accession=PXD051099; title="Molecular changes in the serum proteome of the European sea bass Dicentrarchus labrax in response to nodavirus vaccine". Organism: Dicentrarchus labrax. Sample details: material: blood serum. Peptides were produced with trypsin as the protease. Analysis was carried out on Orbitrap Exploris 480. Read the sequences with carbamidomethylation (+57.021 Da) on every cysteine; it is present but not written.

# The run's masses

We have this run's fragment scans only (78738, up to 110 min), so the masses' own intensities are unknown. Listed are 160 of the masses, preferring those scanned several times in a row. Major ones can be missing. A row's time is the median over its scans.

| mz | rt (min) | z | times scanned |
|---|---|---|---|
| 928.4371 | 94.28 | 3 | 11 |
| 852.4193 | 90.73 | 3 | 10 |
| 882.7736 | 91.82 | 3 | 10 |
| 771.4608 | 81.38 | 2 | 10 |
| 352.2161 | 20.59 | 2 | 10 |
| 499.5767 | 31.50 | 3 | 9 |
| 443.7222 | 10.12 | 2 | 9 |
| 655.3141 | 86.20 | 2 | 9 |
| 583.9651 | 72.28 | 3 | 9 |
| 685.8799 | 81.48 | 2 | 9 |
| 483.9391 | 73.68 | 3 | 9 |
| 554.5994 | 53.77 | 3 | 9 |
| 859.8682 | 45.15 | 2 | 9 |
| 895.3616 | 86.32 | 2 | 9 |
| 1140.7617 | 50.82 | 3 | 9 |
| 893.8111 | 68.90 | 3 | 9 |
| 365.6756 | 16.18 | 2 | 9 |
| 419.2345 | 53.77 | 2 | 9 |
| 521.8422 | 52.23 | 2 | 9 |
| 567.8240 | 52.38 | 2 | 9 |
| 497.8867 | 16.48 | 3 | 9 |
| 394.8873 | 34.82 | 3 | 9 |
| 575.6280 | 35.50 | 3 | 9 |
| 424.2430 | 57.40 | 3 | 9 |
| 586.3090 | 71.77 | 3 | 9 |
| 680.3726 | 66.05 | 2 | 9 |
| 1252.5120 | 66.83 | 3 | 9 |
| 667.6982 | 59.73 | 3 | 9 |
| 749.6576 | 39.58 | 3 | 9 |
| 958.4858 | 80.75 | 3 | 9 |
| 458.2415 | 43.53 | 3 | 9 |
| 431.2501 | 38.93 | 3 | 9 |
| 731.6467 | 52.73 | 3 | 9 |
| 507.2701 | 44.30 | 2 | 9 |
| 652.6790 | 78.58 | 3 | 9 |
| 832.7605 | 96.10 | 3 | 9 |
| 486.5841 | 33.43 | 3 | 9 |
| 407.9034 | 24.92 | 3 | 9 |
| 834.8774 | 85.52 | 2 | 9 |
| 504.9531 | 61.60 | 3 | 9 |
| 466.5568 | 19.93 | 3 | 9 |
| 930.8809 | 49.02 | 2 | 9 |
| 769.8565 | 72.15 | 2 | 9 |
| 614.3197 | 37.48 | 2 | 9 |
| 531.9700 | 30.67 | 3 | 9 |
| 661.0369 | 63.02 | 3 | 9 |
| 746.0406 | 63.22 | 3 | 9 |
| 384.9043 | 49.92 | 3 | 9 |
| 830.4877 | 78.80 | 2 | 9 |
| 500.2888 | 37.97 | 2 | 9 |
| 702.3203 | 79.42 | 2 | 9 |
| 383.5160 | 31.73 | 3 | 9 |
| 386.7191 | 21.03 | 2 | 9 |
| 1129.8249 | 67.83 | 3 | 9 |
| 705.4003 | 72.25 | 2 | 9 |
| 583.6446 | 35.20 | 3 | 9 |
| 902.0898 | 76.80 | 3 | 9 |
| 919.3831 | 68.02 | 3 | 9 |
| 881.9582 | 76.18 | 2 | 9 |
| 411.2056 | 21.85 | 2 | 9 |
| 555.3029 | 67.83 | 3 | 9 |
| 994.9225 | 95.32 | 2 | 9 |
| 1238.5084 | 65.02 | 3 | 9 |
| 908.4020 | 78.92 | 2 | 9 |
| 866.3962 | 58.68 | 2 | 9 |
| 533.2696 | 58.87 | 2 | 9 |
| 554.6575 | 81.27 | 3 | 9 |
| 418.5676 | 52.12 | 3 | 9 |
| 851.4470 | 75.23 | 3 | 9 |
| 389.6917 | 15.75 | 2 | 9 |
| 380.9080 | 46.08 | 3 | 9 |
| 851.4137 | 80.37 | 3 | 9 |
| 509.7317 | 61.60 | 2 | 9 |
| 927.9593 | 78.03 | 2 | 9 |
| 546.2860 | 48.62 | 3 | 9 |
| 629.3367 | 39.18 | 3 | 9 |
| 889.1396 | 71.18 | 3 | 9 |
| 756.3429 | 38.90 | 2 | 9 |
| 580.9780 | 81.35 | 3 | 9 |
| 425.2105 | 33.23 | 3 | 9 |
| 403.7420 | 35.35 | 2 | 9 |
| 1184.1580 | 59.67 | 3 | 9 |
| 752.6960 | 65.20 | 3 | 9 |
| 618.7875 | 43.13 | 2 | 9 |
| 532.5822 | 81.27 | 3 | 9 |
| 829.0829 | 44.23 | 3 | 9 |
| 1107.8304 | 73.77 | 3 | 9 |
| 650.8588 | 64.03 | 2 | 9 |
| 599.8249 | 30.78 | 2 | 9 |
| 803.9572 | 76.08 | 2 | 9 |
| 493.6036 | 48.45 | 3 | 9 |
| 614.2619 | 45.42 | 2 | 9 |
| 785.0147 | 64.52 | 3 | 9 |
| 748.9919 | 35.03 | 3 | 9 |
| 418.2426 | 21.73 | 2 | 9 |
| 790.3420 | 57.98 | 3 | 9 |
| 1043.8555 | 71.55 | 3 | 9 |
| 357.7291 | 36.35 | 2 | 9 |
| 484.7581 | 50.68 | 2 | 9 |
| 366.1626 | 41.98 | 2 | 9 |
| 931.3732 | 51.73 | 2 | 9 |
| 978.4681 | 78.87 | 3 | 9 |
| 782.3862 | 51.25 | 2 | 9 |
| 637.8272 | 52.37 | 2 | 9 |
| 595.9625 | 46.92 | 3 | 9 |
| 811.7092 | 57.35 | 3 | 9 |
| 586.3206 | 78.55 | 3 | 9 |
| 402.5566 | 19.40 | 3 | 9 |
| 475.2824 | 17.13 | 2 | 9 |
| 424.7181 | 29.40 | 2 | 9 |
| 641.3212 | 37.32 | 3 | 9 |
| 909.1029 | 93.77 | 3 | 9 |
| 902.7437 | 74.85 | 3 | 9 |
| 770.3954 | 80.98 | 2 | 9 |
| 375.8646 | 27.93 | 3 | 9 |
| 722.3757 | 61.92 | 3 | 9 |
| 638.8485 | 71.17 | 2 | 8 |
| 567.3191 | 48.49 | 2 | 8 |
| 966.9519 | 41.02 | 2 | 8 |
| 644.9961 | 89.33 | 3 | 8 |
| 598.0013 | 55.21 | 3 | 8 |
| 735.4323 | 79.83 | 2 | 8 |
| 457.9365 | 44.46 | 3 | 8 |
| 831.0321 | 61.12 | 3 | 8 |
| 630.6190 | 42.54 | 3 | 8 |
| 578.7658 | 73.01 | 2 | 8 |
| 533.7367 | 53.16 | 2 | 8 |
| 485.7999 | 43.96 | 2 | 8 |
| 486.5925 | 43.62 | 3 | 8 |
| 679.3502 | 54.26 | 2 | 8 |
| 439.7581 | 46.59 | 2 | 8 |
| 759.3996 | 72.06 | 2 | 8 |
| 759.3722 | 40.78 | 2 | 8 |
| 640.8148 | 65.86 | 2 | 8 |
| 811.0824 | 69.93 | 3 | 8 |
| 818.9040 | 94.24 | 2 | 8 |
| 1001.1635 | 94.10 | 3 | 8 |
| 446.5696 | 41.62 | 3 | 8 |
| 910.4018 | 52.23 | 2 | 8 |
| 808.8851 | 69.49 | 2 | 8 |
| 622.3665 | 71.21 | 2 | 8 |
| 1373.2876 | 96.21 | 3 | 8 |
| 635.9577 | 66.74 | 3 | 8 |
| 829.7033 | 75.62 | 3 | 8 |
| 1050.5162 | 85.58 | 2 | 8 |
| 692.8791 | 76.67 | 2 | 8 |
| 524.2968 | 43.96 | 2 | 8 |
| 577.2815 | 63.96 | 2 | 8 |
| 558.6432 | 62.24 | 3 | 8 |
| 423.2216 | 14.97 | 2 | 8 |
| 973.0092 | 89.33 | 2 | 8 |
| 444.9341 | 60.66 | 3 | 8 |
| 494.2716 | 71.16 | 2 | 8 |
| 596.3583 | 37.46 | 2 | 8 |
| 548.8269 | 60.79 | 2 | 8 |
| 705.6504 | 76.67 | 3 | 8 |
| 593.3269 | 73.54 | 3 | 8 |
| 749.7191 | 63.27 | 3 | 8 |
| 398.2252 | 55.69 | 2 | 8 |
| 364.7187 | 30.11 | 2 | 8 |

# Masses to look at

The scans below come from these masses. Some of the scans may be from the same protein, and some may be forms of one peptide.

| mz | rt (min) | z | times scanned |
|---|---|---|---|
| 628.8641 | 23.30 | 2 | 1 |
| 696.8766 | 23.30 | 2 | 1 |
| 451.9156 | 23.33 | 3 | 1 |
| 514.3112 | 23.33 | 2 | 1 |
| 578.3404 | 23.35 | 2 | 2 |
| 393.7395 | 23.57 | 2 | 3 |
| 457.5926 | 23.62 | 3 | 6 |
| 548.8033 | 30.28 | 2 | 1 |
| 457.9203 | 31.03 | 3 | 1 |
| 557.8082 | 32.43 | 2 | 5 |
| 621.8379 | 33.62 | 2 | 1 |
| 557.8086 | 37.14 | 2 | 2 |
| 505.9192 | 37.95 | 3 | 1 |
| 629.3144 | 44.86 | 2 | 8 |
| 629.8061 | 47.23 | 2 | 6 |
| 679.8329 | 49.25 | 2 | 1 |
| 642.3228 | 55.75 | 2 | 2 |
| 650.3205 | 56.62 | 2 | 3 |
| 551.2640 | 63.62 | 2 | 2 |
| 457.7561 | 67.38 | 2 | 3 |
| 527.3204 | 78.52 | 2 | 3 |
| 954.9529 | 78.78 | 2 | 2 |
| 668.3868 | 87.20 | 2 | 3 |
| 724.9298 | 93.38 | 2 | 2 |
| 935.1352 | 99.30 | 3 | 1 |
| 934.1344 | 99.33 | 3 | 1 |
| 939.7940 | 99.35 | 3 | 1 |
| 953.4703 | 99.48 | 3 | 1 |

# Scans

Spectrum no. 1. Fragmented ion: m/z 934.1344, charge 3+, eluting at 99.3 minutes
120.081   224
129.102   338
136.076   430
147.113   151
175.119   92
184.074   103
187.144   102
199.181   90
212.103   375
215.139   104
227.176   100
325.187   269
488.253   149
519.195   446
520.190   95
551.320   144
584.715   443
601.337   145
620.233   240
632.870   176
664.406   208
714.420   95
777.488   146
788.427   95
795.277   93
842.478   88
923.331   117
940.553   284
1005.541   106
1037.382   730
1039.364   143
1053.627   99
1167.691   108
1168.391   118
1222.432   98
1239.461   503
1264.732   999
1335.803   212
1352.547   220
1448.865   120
What it could be:
* MPYGCGEQNMALLAPNIYILQYLK	95%
Protein: Alpha-2-macroglobulin (LOC127362165, A0A8P4G730)
Marked peaks:
1264.73: y10
1037.38: b9
1239.46: b11
136.08: immonium Y
212.10: int PN
129.10: y1-H2O
940.55: y7
325.19: int PNI
1352.55: b12
664.41: y5
632.87: y10++
147.11: y1
488.25: int PNIY
777.49: y6
601.34: int PNIYI
551.32: y4
1448.87: y12
227.18: int LL
1053.63: y8
1222.43: b11-NH3
714.42: int PNIYIL
795.28: b7
199.18: int LL-CO

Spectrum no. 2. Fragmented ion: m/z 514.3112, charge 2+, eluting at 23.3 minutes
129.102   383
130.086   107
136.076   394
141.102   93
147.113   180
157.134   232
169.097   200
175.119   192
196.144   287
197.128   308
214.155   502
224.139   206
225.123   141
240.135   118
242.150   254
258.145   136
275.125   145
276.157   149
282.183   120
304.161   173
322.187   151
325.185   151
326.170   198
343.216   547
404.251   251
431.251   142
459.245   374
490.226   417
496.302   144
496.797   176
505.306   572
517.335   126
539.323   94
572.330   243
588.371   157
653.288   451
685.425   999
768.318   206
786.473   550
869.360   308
What it could be:
* QLTPAIKEK	99%
Protein: Alpha-2-macroglobulin (LOC127362165, A0A8P4G730)
Marked peaks:
685.43: y6
505.31: precursor-H2O++
786.47: y7
343.22: y6++
214.16: a2
129.10: y1-H2O
242.15: b2
404.25: y3
224.14: b2-H2O
169.10: int PA
326.17: b3-NH3
147.11: y1
588.37: y5
325.19: b3-H2O
276.16: y2
225.12: b2-NH3
258.15: y2-H2O
517.34: y4
282.18: int PAI
130.09: y1-NH3
539.32: int PAIKE
141.10: int PA-CO

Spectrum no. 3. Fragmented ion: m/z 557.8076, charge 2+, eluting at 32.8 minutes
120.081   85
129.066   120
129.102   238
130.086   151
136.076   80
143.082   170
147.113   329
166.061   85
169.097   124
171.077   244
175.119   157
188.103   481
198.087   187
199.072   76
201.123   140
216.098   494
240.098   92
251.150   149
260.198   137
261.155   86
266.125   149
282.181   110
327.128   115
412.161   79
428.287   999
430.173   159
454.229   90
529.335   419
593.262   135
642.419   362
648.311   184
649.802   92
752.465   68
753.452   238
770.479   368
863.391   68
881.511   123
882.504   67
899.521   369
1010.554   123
What it could be:
* NTQ(deam)QLTPAIK	99%
Protein: Alpha-2-macroglobulin (LOC127362165, A0A8P4G730)
Marked peaks:
428.29: y4
216.10: b2
188.10: a2
529.34: y5
899.52: y8
770.48: y7
642.42: y6
147.11: y1
753.45: y7-NH3
129.10: y1-H2O
198.09: b2-H2O
130.09: y1-NH3
260.20: y2
169.10: int PA
881.51: y8-H2O
327.13: b3-H2O
282.18: int PAI
199.07: b2-NH3
752.47: y7-H2O

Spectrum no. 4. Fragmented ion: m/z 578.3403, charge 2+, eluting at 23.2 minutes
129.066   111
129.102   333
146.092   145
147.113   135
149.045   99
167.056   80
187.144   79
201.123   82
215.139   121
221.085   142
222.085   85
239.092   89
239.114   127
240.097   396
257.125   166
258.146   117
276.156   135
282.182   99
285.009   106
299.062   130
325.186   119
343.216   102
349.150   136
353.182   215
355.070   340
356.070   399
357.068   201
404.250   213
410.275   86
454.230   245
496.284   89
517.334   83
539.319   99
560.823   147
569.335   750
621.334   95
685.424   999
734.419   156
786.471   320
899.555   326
Against scan 2, the neutral mass is about 128.06 Da heavier. The peaks in common include scan 2's y1, y2, y3, y4, y6, y6++ and y7.
What it could be:
* QQLTPAIKEK	99%
Protein: Alpha-2-macroglobulin (LOC127362165, A0A8P4G730)
Marked peaks:
685.42: y6
569.34: precursor-H2O++
240.10: b2-NH3
129.10: y1-H2O
899.56: y8
786.47: y7
454.23: b4-NH3
353.18: b3-NH3
404.25: y3
257.13: b2
734.42: b7-H2O
147.11: y1
276.16: y2
239.11: b2-H2O
215.14: int LT
258.15: y2-H2O
343.22: y6++
282.18: int PAI
539.32: int PAIKE
621.33: b6-H2O
496.28: b9-H2O++
410.28: int PAIK
517.33: y4
187.14: int LT-CO

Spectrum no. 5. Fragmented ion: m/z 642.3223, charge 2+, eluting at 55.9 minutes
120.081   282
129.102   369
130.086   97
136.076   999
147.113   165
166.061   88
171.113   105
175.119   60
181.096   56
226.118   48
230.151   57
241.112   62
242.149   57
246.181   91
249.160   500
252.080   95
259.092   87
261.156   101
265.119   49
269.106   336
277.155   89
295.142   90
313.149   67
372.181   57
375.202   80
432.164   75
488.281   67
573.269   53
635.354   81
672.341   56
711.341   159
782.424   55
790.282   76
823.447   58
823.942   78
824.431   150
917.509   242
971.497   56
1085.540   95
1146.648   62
What it could be:
* (+26)-ATNFLTSGYQR	85%
Protein: Alpha-2-macroglobulin (LOC127362165, A0A8P4G730)
Marked peaks:
136.08: immonium Y
120.08: immonium F
711.34: y6
824.43: y7
171.11: a2
1085.54: y9
295.14: b3-H2O
375.20: int NFL
313.15: b3
175.12: y1
181.10: b2-H2O
971.50: y8

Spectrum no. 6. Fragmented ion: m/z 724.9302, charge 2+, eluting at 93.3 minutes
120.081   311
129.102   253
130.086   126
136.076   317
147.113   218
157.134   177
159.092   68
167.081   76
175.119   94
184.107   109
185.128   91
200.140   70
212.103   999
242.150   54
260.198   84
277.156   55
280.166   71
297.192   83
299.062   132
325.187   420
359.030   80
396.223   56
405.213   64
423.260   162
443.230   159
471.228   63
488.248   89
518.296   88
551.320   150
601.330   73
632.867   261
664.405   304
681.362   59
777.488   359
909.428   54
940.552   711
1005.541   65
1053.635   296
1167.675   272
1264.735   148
Against scan 1, this peptide measures about 1351.54 Da lighter. Recurring here: that scan's y1, y4, y5, y6, y7, y8, y10 and y10++.
What it could be:
* LAPNIYILQYLK	99%
Protein: Alpha-2-macroglobulin (LOC127362165, A0A8P4G730)
Marked peaks:
212.10: int PN
940.55: y7
325.19: int PNI
777.49: y6
136.08: immonium Y
664.41: y5
1053.64: y8
1167.68: y9
632.87: y10++
129.10: y1-H2O
147.11: y1
157.13: a2
423.26: y3
551.32: y4
1264.74: y10
130.09: y1-NH3
184.11: int PN-CO
185.13: b2
488.25: int PNIY
518.30: int YILQ
260.20: y2
405.21: int LQY
396.22: b4
277.16: int IY
242.15: int LQ

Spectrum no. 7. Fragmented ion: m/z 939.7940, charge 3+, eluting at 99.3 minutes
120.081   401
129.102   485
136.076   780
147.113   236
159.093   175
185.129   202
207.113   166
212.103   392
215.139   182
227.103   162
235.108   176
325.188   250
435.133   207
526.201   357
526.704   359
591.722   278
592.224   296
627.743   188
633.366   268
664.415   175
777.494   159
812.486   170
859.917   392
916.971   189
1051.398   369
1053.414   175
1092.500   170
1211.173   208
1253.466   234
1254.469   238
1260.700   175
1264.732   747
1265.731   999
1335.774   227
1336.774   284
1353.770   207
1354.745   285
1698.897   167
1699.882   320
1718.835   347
What it could be:
* MPYGCGEQNM(ox)ALLAPN(deam)IYILQYLK	35%
* MPYGCGEQN(deam)M(ox)ALLAPNIYILQYLK	15%
Protein: Alpha-2-macroglobulin (LOC127362165, A0A8P4G730), if the peptide is right
Marked peaks (best match):
1265.73: y10
136.08: immonium Y
129.10: y1-H2O
1336.77: y11
633.37: y10++
147.11: y1
664.42: y5
777.49: y6

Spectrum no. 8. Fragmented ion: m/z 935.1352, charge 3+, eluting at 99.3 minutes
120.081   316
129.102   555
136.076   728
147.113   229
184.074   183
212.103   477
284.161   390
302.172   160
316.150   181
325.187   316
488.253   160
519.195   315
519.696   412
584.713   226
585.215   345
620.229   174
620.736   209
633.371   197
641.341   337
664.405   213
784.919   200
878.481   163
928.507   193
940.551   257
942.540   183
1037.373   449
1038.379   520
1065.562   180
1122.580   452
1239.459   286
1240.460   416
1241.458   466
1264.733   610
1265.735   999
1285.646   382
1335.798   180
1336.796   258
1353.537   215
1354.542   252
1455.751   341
What it could be:
* MPYGCGEQNMALLAPNIYILQYLK selected as M+3	85%
Protein: Alpha-2-macroglobulin (LOC127362165, A0A8P4G730)
Marked peaks:
1265.74: y10 M+1
136.08: immonium Y
1264.73: y10
129.10: y1-H2O
1038.38: b9 M+1
1241.46: b11 M+2
1037.37: b9
1240.46: b11 M+1
325.19: int PNI
1239.46: b11
940.55: y7
147.11: y1
664.41: y5
488.25: int PNIY

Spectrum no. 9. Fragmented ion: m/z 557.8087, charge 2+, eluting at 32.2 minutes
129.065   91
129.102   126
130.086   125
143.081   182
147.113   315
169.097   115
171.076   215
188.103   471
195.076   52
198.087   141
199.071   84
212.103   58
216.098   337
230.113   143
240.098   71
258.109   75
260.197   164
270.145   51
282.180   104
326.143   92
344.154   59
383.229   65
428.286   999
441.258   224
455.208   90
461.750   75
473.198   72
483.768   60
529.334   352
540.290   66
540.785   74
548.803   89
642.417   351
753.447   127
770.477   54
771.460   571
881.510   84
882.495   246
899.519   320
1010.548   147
Same precursor as scan 3. A modification may sit on another residue here, which would move the fragments between the two sites. Shared peaks include scan 3's b2, y1, y2, y4, y5, y6 and y8.
What it could be:
* NTQQ(deam)LTPAIK	99%
Protein: Alpha-2-macroglobulin (LOC127362165, A0A8P4G730)
Marked peaks:
428.29: y4
771.46: y7
188.10: a2
529.33: y5
642.42: y6
216.10: b2
899.52: y8
147.11: y1
882.50: y8-NH3
441.26: y8-H2O++
260.20: y2
230.11: int TQ
198.09: b2-H2O
753.45: y7-H2O
129.10: y1-H2O
130.09: y1-NH3
169.10: int PA
282.18: int PAI
326.14: b3-H2O
548.80: precursor-H2O++
881.51: y8-H2O
199.07: b2-NH3
258.11: int QQ(deam)
473.20: b4
383.23: int LTPA
344.15: b3
212.10: int TQ-H2O
270.15: int TPA

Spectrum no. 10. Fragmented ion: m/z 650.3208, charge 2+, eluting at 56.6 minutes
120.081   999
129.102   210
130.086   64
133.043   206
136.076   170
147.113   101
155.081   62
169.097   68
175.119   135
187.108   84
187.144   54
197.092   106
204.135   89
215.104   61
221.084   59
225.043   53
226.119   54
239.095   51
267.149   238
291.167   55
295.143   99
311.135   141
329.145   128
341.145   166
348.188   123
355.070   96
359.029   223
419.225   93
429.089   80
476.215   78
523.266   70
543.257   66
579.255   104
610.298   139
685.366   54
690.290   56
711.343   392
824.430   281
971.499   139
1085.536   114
Against scan 5, this peptide measures about 16.00 Da heavier. Recurring here: that scan's y1, y6, y7, y8 and y9. Shifted by that mass: that scan's b3 to 329.15.
What it could be:
* (ac)-ATNFLTSGYQR	85%
Protein: Alpha-2-macroglobulin (LOC127362165, A0A8P4G730)
Marked peaks:
120.08: immonium F
711.34: y6
824.43: y7
136.08: immonium Y
311.14: b3-H2O
610.30: y5
971.50: y8
175.12: y1
329.15: b3
1085.54: y9
197.09: b2-H2O
187.11: a2
476.22: b4
523.27: y4
215.10: b2

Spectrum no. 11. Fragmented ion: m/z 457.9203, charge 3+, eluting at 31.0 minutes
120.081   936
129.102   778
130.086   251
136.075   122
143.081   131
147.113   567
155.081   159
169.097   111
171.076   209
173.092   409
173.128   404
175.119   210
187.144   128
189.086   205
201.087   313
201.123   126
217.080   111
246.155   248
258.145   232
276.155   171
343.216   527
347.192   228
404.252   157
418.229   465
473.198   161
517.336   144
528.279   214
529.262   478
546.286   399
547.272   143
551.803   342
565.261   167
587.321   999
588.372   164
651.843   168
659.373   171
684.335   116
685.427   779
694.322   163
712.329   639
Relative to scan 9, the neutral mass is about 257.14 Da heavier. The peaks in common include scan 9's b4 and y1. Moved by the same mass: scan 9's y2 to 517.34 (y4 here), y4 to 685.43 (y6 here).
What it could be:
* N(deam)TQQLTPAIKEK	85%
* NTQQ(deam)LTPAIKEK	5%
Protein: Alpha-2-macroglobulin (LOC127362165, A0A8P4G730)
Marked peaks (best match):
685.43: y6
129.10: y1-H2O
147.11: y1
343.22: y6++
130.09: y1-NH3
258.15: y2-H2O
189.09: a2
276.16: y2
588.37: y5
473.20: b4
404.25: y3
517.34: y4
217.08: b2

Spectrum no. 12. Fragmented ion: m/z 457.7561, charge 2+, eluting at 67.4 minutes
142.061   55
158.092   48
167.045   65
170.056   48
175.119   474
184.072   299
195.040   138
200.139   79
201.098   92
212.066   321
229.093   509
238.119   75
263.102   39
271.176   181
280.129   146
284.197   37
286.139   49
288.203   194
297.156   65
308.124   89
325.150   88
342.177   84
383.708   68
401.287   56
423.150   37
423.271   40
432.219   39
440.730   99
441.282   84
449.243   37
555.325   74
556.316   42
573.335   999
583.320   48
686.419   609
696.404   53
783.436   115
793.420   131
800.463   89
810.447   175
What it could be:
* NNLDGLLR	99%
Protein: Alpha-2-macroglobulin (LOC127362165, A0A8P4G730)
Marked peaks:
573.34: y5
686.42: y6
229.09: b2
175.12: y1
212.07: b2-NH3
288.20: y2
271.18: y2-NH3
783.44: y7-NH3
201.10: a2
800.46: y7
325.15: b3-NH3
441.28: y4-NH3
342.18: b3
555.33: y5-H2O
401.29: y3
286.14: int LDG
158.09: y1-NH3
284.20: int GLL
449.24: precursor-NH3++

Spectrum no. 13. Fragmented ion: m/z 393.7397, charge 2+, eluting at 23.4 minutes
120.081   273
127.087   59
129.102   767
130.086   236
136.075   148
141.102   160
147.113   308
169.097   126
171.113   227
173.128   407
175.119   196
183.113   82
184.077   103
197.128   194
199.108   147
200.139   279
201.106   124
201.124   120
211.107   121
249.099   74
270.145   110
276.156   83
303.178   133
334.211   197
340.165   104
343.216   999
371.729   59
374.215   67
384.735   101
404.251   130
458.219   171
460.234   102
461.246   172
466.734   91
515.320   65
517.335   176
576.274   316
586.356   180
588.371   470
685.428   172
Relative to scan 2, this peptide measures about 241.14 Da lighter. Recurring here: that scan's y1, y2, y3, y4, y5, y6 and y6++.
What it could be:
* TPAIKEK	99%
Protein: Alpha-2-macroglobulin (LOC127362165, A0A8P4G730)
Marked peaks:
343.22: y6++
129.10: y1-H2O
588.37: y5
147.11: y1
130.09: y1-NH3
171.11: a2
334.21: y6-H2O++
517.34: y4
685.43: y6
141.10: int PA-CO
199.11: b2
404.25: y3
169.10: int PA
270.15: b3
384.74: precursor-H2O++
276.16: y2

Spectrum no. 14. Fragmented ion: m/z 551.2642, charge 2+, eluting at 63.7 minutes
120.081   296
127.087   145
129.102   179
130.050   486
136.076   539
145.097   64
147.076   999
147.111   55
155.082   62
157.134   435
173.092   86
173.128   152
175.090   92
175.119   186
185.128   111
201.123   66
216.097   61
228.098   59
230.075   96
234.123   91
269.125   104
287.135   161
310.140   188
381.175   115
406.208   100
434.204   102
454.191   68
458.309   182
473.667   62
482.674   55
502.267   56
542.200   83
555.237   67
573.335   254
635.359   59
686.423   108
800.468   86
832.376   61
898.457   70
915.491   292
What it could be:
* ATNFLTSGYQ	99%
Protein: Alpha-2-macroglobulin (LOC127362165, A0A8P4G730)
Marked peaks:
147.08: y1
136.08: immonium Y
130.05: y1-NH3
120.08: immonium F
310.14: y2
287.14: b3
269.13: b3-H2O
434.20: b4
406.21: a4
173.09: b2
454.19: y4
555.24: y5
145.10: a2
155.08: b2-H2O
216.10: int TN

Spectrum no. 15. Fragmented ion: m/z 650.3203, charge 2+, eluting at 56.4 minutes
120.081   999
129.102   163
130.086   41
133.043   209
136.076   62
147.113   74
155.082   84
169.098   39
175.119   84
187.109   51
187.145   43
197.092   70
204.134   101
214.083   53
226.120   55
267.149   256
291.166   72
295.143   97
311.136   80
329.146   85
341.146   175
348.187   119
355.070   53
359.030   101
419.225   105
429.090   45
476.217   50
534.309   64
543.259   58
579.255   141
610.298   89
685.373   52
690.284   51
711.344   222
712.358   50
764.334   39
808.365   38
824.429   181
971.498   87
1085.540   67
The same precursor as scan 10 and at about the same time. Shared peaks include that scan's b3, b4, y1, y5, y6, y7, y8 and y9.
What it could be:
* (ac)-ATNFLTSGYQR	85%
Protein: Alpha-2-macroglobulin (LOC127362165, A0A8P4G730)
Marked peaks:
120.08: immonium F
711.34: y6
824.43: y7
610.30: y5
971.50: y8
329.15: b3
175.12: y1
311.14: b3-H2O
197.09: b2-H2O
1085.54: y9
136.08: immonium Y
187.11: a2
476.22: b4

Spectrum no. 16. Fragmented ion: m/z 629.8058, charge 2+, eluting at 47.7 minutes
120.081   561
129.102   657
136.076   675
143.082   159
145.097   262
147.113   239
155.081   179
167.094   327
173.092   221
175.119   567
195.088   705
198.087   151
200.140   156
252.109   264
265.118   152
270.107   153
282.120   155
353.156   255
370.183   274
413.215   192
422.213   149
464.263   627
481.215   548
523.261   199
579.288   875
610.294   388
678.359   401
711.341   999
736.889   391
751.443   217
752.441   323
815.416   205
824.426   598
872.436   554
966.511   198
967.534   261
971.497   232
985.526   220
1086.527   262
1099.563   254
Against scan 5, the neutral mass is about 25.03 Da lighter. Recurring here: scan 5's y1, y6, y7 and y8.
What it could be:
* ATN(deam)FLTSGYQR	99%
Protein: Alpha-2-macroglobulin (LOC127362165, A0A8P4G730)
Marked peaks:
711.34: y6
136.08: immonium Y
824.43: y7
175.12: y1
120.08: immonium F
610.29: y5
145.10: a2
1086.53: y9
971.50: y8
173.09: b2
523.26: y4
155.08: b2-H2O
270.11: b3-H2O

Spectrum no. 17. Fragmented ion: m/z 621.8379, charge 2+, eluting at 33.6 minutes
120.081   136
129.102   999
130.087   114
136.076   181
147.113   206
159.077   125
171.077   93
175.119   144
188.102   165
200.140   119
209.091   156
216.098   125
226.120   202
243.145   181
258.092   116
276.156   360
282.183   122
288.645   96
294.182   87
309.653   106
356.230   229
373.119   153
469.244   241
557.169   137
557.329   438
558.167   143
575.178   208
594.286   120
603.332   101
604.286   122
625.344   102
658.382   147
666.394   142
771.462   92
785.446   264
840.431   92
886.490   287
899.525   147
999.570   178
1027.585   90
Against scan 9, this peptide measures about 128.06 Da heavier. The peaks in common include that scan's b2. Shifted by that mass: that scan's y7 to 899.53 (y8 here), y8 to 1027.59 (y9 here).
What it could be:
* NTQQLTPAIKE	99%
Protein: Alpha-2-macroglobulin (LOC127362165, A0A8P4G730)
Marked peaks:
557.33: y5
276.16: y2
188.10: a2
658.38: y6
899.53: y8
216.10: b2
282.18: int PAI
771.46: y7
1027.59: y9

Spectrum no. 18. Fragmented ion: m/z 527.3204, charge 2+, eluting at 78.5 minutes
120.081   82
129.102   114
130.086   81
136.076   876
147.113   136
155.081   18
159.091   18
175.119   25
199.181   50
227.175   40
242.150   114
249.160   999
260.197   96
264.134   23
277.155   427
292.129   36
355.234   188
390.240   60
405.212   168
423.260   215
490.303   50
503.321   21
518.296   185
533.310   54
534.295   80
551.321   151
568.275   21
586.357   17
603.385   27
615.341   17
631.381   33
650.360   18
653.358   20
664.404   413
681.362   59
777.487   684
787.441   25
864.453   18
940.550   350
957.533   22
Against scan 6, the neutral mass is about 395.22 Da lighter. Shared peaks include that scan's y1, y2, y3, y4, y5, y6 and y7.
What it could be:
* IYILQYLK	99%
Protein: Alpha-2-macroglobulin (LOC127362165, A0A8P4G730)
Marked peaks:
249.16: a2
136.08: immonium Y
777.49: y6
277.16: b2
664.40: y5
940.55: y7
423.26: y3
355.23: int ILQ
518.30: int YILQ
405.21: int LQY
551.32: y4
147.11: y1
242.15: int LQ
129.10: y1-H2O
260.20: y2
130.09: y1-NH3
534.30: y4-NH3
390.24: b3
533.31: y4-H2O
199.18: int IL-CO
227.18: int IL
292.13: int QY
631.38: b5
603.39: a5
264.13: int QY-CO
503.32: b4

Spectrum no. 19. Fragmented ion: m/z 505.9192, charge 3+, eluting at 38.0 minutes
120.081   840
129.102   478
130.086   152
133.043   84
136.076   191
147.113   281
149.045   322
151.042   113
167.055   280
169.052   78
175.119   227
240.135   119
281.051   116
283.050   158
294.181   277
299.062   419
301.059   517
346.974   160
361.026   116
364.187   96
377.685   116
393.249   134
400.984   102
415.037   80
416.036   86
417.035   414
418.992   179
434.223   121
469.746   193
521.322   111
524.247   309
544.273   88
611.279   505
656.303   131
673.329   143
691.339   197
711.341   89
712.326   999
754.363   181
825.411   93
What it could be:
* EKATNFLTSGYQ(deam)R	95%
Protein: Alpha-2-macroglobulin (LOC127362165, A0A8P4G730)
Marked peaks:
712.33: y6
120.08: immonium F
611.28: y5
524.25: y4
175.12: y1
691.34: b6
136.08: immonium Y
673.33: b6-H2O
240.14: b2-H2O
825.41: y7
544.27: b5

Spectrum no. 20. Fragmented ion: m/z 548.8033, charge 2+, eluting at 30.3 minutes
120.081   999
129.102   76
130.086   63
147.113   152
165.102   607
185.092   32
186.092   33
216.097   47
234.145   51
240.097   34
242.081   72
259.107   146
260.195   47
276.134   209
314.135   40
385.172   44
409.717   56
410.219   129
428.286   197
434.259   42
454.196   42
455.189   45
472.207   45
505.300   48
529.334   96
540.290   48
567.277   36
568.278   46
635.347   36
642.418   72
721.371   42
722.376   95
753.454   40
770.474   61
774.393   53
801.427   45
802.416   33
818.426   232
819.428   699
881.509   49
Compared with scan 3, this peptide measures about 18.01 Da lighter. The peaks in common include scan 3's b2, y1, y2, y4, y5, y6 and y7. Moved by the same mass: scan 3's y8 to 881.51.
What it could be:
* NTQ(-nh3)QLTPAIK	70%
Protein: Alpha-2-macroglobulin (LOC127362165, A0A8P4G730), if the peptide is right
Marked peaks:
428.29: y4
147.11: y1
529.33: y5
129.10: y1-H2O
642.42: y6
130.09: y1-NH3
770.47: y7
881.51: y8
540.29: precursor-NH3++
216.10: b2
260.20: y2
568.28: b5
455.19: b4
753.45: y7-NH3

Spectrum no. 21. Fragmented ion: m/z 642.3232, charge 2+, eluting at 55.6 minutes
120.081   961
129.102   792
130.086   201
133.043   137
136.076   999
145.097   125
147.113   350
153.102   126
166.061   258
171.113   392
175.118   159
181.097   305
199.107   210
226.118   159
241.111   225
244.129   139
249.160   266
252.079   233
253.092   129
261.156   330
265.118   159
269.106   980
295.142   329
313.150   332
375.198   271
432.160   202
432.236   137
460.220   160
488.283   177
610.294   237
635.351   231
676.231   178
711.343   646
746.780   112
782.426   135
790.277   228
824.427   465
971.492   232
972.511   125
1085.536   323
The same precursor as scan 5 and at about the same time. Recurring here: that scan's b3, y1, y6, y7, y8 and y9.
What it could be:
* (+26)-ATNFLTSGYQR	80%
Protein: Alpha-2-macroglobulin (LOC127362165, A0A8P4G730), if the peptide is right
Marked peaks:
136.08: immonium Y
120.08: immonium F
711.34: y6
824.43: y7
171.11: a2
313.15: b3
295.14: b3-H2O
1085.54: y9
181.10: b2-H2O
610.29: y5
971.49: y8
199.11: b2
460.22: b4
175.12: y1

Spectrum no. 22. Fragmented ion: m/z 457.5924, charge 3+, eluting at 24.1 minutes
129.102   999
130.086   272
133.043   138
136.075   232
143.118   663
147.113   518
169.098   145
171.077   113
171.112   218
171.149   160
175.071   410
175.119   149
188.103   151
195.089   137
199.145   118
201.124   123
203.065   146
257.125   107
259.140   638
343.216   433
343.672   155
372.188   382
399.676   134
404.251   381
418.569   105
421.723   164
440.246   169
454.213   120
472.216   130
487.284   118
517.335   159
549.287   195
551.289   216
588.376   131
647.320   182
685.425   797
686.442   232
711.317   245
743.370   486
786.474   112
Against scan 11, the neutral mass is about 0.98 Da lighter. Recurring here: scan 11's y1, y3, y4, y5, y6 and y6++. Moved by the same mass: scan 11's b4 to 472.22.
What it could be:
* NTQQLTPAIKEK	99%
Protein: Alpha-2-macroglobulin (LOC127362165, A0A8P4G730)
Marked peaks:
129.10: y1-H2O
685.43: y6
147.11: y1
343.22: y6++
404.25: y3
130.09: y1-NH3
517.34: y4
188.10: a2
588.38: y5
472.22: b4
786.47: y7

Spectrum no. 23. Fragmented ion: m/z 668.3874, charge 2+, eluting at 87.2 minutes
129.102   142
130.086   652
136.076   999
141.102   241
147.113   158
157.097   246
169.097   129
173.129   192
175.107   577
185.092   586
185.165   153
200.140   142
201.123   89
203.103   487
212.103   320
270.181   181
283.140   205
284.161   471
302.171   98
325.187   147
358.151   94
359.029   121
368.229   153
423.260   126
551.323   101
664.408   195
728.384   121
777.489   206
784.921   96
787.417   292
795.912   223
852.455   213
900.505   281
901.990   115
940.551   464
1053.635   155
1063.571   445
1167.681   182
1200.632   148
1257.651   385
Against scan 6, this peptide measures about 113.09 Da lighter. The peaks in common include scan 6's y1, y3, y4, y5, y6, y7, y8 and y9. Shifted by that mass: scan 6's b4 to 283.14 (b3 here).
What it could be:
* APNIYILQYLK	99%
Protein: Alpha-2-macroglobulin (LOC127362165, A0A8P4G730)
Marked peaks:
136.08: immonium Y
130.09: y1-NH3
940.55: y7
141.10: a2
777.49: y6
283.14: b3
664.41: y5
1167.68: y9
147.11: y1
1053.64: y8
325.19: int PNI
129.10: y1-H2O
169.10: b2
423.26: y3
551.32: y4

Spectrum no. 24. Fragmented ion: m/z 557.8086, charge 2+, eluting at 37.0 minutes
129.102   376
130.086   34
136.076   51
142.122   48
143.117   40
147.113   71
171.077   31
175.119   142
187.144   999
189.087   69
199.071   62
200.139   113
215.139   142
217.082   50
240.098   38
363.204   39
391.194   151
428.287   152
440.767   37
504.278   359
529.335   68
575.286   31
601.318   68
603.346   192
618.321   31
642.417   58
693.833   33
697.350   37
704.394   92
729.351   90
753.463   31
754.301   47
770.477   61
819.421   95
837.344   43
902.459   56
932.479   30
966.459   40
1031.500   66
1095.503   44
Same precursor as scan 9, but 5 min later. A modification may sit on another residue here, which would move the fragments between the two sites. Recurring here: scan 9's y1, y4, y5 and y6.
What it could be:
* N(deam)TQQLTPAIK	95%
Protein: Alpha-2-macroglobulin (LOC127362165, A0A8P4G730)
Marked peaks:
129.10: y1-H2O
428.29: y4
147.11: y1
189.09: a2
529.34: y5
199.07: b2-H2O
770.48: y7
642.42: y6
217.08: b2
440.77: y8-H2O++
130.09: y1-NH3

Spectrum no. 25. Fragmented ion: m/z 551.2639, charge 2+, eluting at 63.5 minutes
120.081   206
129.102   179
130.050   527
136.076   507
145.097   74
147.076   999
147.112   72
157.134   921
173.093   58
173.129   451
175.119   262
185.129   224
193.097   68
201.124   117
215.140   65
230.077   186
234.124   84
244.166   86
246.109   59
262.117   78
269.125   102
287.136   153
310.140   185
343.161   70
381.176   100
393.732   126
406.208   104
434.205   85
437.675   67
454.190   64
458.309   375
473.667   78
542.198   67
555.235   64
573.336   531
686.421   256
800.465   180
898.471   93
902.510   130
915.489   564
The same precursor as scan 14 and at about the same time. Recurring here: scan 14's b2, b3, b4, y1, y2, y4 and y5.
What it could be:
* ATNFLTSGYQ	99%
Protein: Alpha-2-macroglobulin (LOC127362165, A0A8P4G730)
Marked peaks:
147.08: y1
130.05: y1-NH3
136.08: immonium Y
120.08: immonium F
310.14: y2
287.14: b3
406.21: a4
269.13: b3-H2O
434.21: b4
145.10: a2
454.19: y4
555.24: y5
246.11: int TSG
173.09: b2

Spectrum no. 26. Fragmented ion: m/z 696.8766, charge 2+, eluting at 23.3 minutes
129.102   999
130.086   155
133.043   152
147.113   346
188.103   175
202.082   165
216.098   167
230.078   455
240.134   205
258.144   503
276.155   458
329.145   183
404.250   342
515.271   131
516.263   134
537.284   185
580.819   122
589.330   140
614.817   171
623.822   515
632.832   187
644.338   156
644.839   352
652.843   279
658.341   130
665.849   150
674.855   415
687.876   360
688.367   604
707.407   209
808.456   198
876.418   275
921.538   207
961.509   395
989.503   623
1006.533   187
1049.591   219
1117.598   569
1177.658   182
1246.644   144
What it could be: no confident match

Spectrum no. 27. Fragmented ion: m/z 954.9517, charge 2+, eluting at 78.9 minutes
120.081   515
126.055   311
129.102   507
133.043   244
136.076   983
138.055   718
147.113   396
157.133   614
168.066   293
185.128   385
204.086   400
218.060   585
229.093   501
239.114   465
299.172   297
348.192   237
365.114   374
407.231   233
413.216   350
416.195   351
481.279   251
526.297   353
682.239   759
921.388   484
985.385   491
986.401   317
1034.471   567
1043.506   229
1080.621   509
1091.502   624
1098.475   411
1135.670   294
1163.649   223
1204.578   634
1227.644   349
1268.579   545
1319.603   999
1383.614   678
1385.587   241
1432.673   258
What it could be:
* ALNNLDGLLRM(ox)PYGCGE	98%
Protein: Alpha-2-macroglobulin (LOC127362165, A0A8P4G730)
Marked peaks:
1319.60: y12-CH4SO
136.08: immonium Y
682.24: y6
1383.61: y12
1204.58: y11-CH4SO
157.13: a2
1034.47: y9-CH4SO
1268.58: y11
1080.62: b10
985.39: y8
921.39: y8-CH4SO
1098.48: y9
185.13: b2
365.11: y3
526.30: b5
413.22: b4
1227.64: b11
299.17: b3
133.04: immonium C(cam)
1163.65: b11-CH4SO

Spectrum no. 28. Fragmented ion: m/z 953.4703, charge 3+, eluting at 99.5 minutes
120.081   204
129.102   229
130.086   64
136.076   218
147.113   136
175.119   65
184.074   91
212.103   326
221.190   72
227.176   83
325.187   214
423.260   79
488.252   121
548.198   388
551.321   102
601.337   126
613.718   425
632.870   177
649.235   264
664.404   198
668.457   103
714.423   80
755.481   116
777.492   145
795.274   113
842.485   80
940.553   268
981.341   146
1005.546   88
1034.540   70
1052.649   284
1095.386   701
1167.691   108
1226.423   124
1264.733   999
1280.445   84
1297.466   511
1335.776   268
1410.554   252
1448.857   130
What it could be: unidentified

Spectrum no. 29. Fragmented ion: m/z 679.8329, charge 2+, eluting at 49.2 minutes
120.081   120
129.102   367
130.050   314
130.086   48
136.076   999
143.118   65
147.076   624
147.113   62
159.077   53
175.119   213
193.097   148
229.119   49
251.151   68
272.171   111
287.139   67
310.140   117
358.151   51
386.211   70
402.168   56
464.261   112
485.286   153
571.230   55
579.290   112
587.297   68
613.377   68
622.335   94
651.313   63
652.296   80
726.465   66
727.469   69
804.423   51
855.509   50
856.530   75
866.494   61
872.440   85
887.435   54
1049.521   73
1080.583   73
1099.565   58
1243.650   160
What it could be:
* EKATNFLTSGYQ	30%
* KEATNFLTSGYQ	5%
Protein: Alpha-2-macroglobulin (LOC127362165, A0A8P4G730), if the peptide is right
Marked peaks (best match):
136.08: immonium Y
147.08: y1
130.05: y1-NH3
120.08: immonium F
310.14: y2
1049.52: b10
804.42: b7

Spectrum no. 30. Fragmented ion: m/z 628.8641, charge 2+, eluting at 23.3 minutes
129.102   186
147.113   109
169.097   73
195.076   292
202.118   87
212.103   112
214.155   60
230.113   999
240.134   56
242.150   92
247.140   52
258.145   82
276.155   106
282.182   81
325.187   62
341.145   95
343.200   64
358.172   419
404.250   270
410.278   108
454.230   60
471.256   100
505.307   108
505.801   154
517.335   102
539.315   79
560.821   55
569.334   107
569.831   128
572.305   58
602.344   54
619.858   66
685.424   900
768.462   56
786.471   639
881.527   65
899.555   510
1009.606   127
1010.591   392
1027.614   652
Compared with scan 4, this peptide measures about 101.05 Da heavier. The peaks in common include that scan's y1, y2, y3, y4, y6, y7 and y8. Shifted by that mass: scan 4's b2 to 358.17 (b3 here).
What it could be:
* TQQLTPAIKEK	99%
Protein: Alpha-2-macroglobulin (LOC127362165, A0A8P4G730)
Marked peaks:
230.11: b2
685.42: y6
1027.61: y9
786.47: y7
899.56: y8
358.17: b3
1010.59: y9-NH3
404.25: y3
129.10: y1-H2O
505.80: y9-NH3++
569.83: y10-NH3++
1009.61: y9-H2O
212.10: b2-H2O
147.11: y1
505.31: y9-H2O++
410.28: int PAIK
569.33: y10-H2O++
276.16: y2
517.34: y4
471.26: b4
341.15: b3-NH3
242.15: int QL
202.12: a2
258.15: y2-H2O
282.18: int PAI
539.32: int PAIKE
169.10: int PA
619.86: precursor-H2O++
214.16: int QL-CO
454.23: b4-NH3
572.31: b5
768.46: y7-H2O

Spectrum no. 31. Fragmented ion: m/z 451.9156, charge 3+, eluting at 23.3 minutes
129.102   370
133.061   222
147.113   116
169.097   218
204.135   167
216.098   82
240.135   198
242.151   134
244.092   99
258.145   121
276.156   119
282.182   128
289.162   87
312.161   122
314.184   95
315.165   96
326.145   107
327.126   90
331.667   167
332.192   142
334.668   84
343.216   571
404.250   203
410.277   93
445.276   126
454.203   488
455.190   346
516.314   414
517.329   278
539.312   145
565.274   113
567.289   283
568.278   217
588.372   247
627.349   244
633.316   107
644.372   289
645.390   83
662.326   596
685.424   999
Relative to scan 22, the neutral mass is about 17.03 Da lighter. The peaks in common include that scan's y1, y3, y4, y5, y6 and y6++. Moved by the same mass: that scan's b4 to 455.19.
What it could be:
* NTQQ(-nh3)LTPAIKEK	60%
* NTQ(-nh3)QLTPAIKEK	10%
Protein: Alpha-2-macroglobulin (LOC127362165, A0A8P4G730), if the peptide is right
Marked peaks (best match):
685.42: y6
343.22: y6++
129.10: y1-H2O
455.19: b4
517.33: y4
588.37: y5
568.28: b5
404.25: y3
282.18: int PAI
258.15: y2-H2O
276.16: y2
147.11: y1
326.15: b3-H2O
410.28: int PAIK
327.13: b3-NH3
216.10: b2

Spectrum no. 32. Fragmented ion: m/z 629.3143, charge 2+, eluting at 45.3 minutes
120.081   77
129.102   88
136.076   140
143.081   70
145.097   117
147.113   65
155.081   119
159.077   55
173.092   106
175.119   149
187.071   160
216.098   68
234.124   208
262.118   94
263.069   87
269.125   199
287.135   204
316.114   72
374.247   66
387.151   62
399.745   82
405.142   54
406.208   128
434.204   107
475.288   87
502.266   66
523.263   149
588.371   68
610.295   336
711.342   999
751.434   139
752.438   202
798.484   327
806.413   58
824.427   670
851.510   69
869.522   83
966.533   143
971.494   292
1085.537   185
Relative to scan 16, the neutral mass is about 0.98 Da lighter. Recurring here: scan 16's b2, y1, y4, y5, y6, y7 and y8. Shifted by that mass: scan 16's y9 to 1085.54.
What it could be:
* ATNFLTSGYQR	99%
Protein: Alpha-2-macroglobulin (LOC127362165, A0A8P4G730)
Marked peaks:
711.34: y6
824.43: y7
610.30: y5
971.49: y8
234.12: int NF-CO
287.14: b3
269.13: b3-H2O
1085.54: y9
523.26: y4
175.12: y1
136.08: immonium Y
406.21: a4
155.08: b2-H2O
145.10: a2
434.20: b4
173.09: b2
262.12: int NF
120.08: immonium F
216.10: int TN
806.41: y7-H2O
Further peaks fit a co-eluting peptide: AAM(ox)DVYLTQVK [z=2] - b2 143.08, y1 147.11, b4 405.14, y4 475.29, y5 588.37, y6 751.43

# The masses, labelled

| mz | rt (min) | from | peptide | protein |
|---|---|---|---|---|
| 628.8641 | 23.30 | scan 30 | TQQLTPAIKEK | Alpha-2-macroglobulin (A0A8P4G730) |
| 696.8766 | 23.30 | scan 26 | no label | - |
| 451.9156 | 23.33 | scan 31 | NTQQ(-nh3)LTPAIKEK (uncertain) | Alpha-2-macroglobulin (A0A8P4G730), if the peptide is right |
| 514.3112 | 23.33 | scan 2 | QLTPAIKEK | Alpha-2-macroglobulin (A0A8P4G730) |
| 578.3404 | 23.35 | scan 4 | QQLTPAIKEK | Alpha-2-macroglobulin (A0A8P4G730) |
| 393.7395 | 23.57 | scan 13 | TPAIKEK | Alpha-2-macroglobulin (A0A8P4G730) |
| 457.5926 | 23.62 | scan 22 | NTQQLTPAIKEK | Alpha-2-macroglobulin (A0A8P4G730) |
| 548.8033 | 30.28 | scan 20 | NTQ(-nh3)QLTPAIK (uncertain) | Alpha-2-macroglobulin (A0A8P4G730), if the peptide is right |
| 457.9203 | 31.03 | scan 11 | N(deam)TQQLTPAIKEK (site uncertain) | Alpha-2-macroglobulin (A0A8P4G730) |
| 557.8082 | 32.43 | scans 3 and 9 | NTQ(deam)QLTPAIK | Alpha-2-macroglobulin (A0A8P4G730) |
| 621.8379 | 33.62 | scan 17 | NTQQLTPAIKE | Alpha-2-macroglobulin (A0A8P4G730) |
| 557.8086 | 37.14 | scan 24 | N(deam)TQQLTPAIK | Alpha-2-macroglobulin (A0A8P4G730) |
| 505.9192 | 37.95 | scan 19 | EKATNFLTSGYQ(deam)R | Alpha-2-macroglobulin (A0A8P4G730) |
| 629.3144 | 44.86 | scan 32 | ATNFLTSGYQR | Alpha-2-macroglobulin (A0A8P4G730) |
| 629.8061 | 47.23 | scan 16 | ATN(deam)FLTSGYQR | Alpha-2-macroglobulin (A0A8P4G730) |
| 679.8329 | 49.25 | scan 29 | EKATNFLTSGYQ (only a guess) | Alpha-2-macroglobulin (A0A8P4G730), if the peptide is right |
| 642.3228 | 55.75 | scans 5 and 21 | (+26)-ATNFLTSGYQR | Alpha-2-macroglobulin (A0A8P4G730) |
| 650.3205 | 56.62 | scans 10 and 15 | (ac)-ATNFLTSGYQR | Alpha-2-macroglobulin (A0A8P4G730) |
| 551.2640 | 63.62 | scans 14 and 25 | ATNFLTSGYQ | Alpha-2-macroglobulin (A0A8P4G730) |
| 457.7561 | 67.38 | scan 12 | NNLDGLLR | Alpha-2-macroglobulin (A0A8P4G730) |
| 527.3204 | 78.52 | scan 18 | IYILQYLK | Alpha-2-macroglobulin (A0A8P4G730) |
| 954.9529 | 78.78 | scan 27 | ALNNLDGLLRM(ox)PYGCGE | Alpha-2-macroglobulin (A0A8P4G730) |
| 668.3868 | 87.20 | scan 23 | APNIYILQYLK | Alpha-2-macroglobulin (A0A8P4G730) |
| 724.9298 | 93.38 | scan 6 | LAPNIYILQYLK | Alpha-2-macroglobulin (A0A8P4G730) |
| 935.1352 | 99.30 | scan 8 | MPYGCGEQNMALLAPNIYILQYLK selected as M+3 | Alpha-2-macroglobulin (A0A8P4G730) |
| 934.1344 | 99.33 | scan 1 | MPYGCGEQNMALLAPNIYILQYLK | Alpha-2-macroglobulin (A0A8P4G730) |
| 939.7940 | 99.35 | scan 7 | MPYGCGEQNM(ox)ALLAPN(deam)IYILQYLK (only a guess) | Alpha-2-macroglobulin (A0A8P4G730), if the peptide is right |
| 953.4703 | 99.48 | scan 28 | no label | - |

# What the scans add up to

- Scans 1, 2, 3, 4, 5, 6, 8, 9, 10, 11, 12, 13, 14, 15, 16, 17, 18, 19, 22, 23, 24, 25, 27, 30 and 32: 16 peptides of Alpha-2-macroglobulin (LOC127362165, A0A8P4G730). These scans cover residues 972-1028 of its 1460 residues. Scans 7, 20, 21, 29 and 31 may belong here too.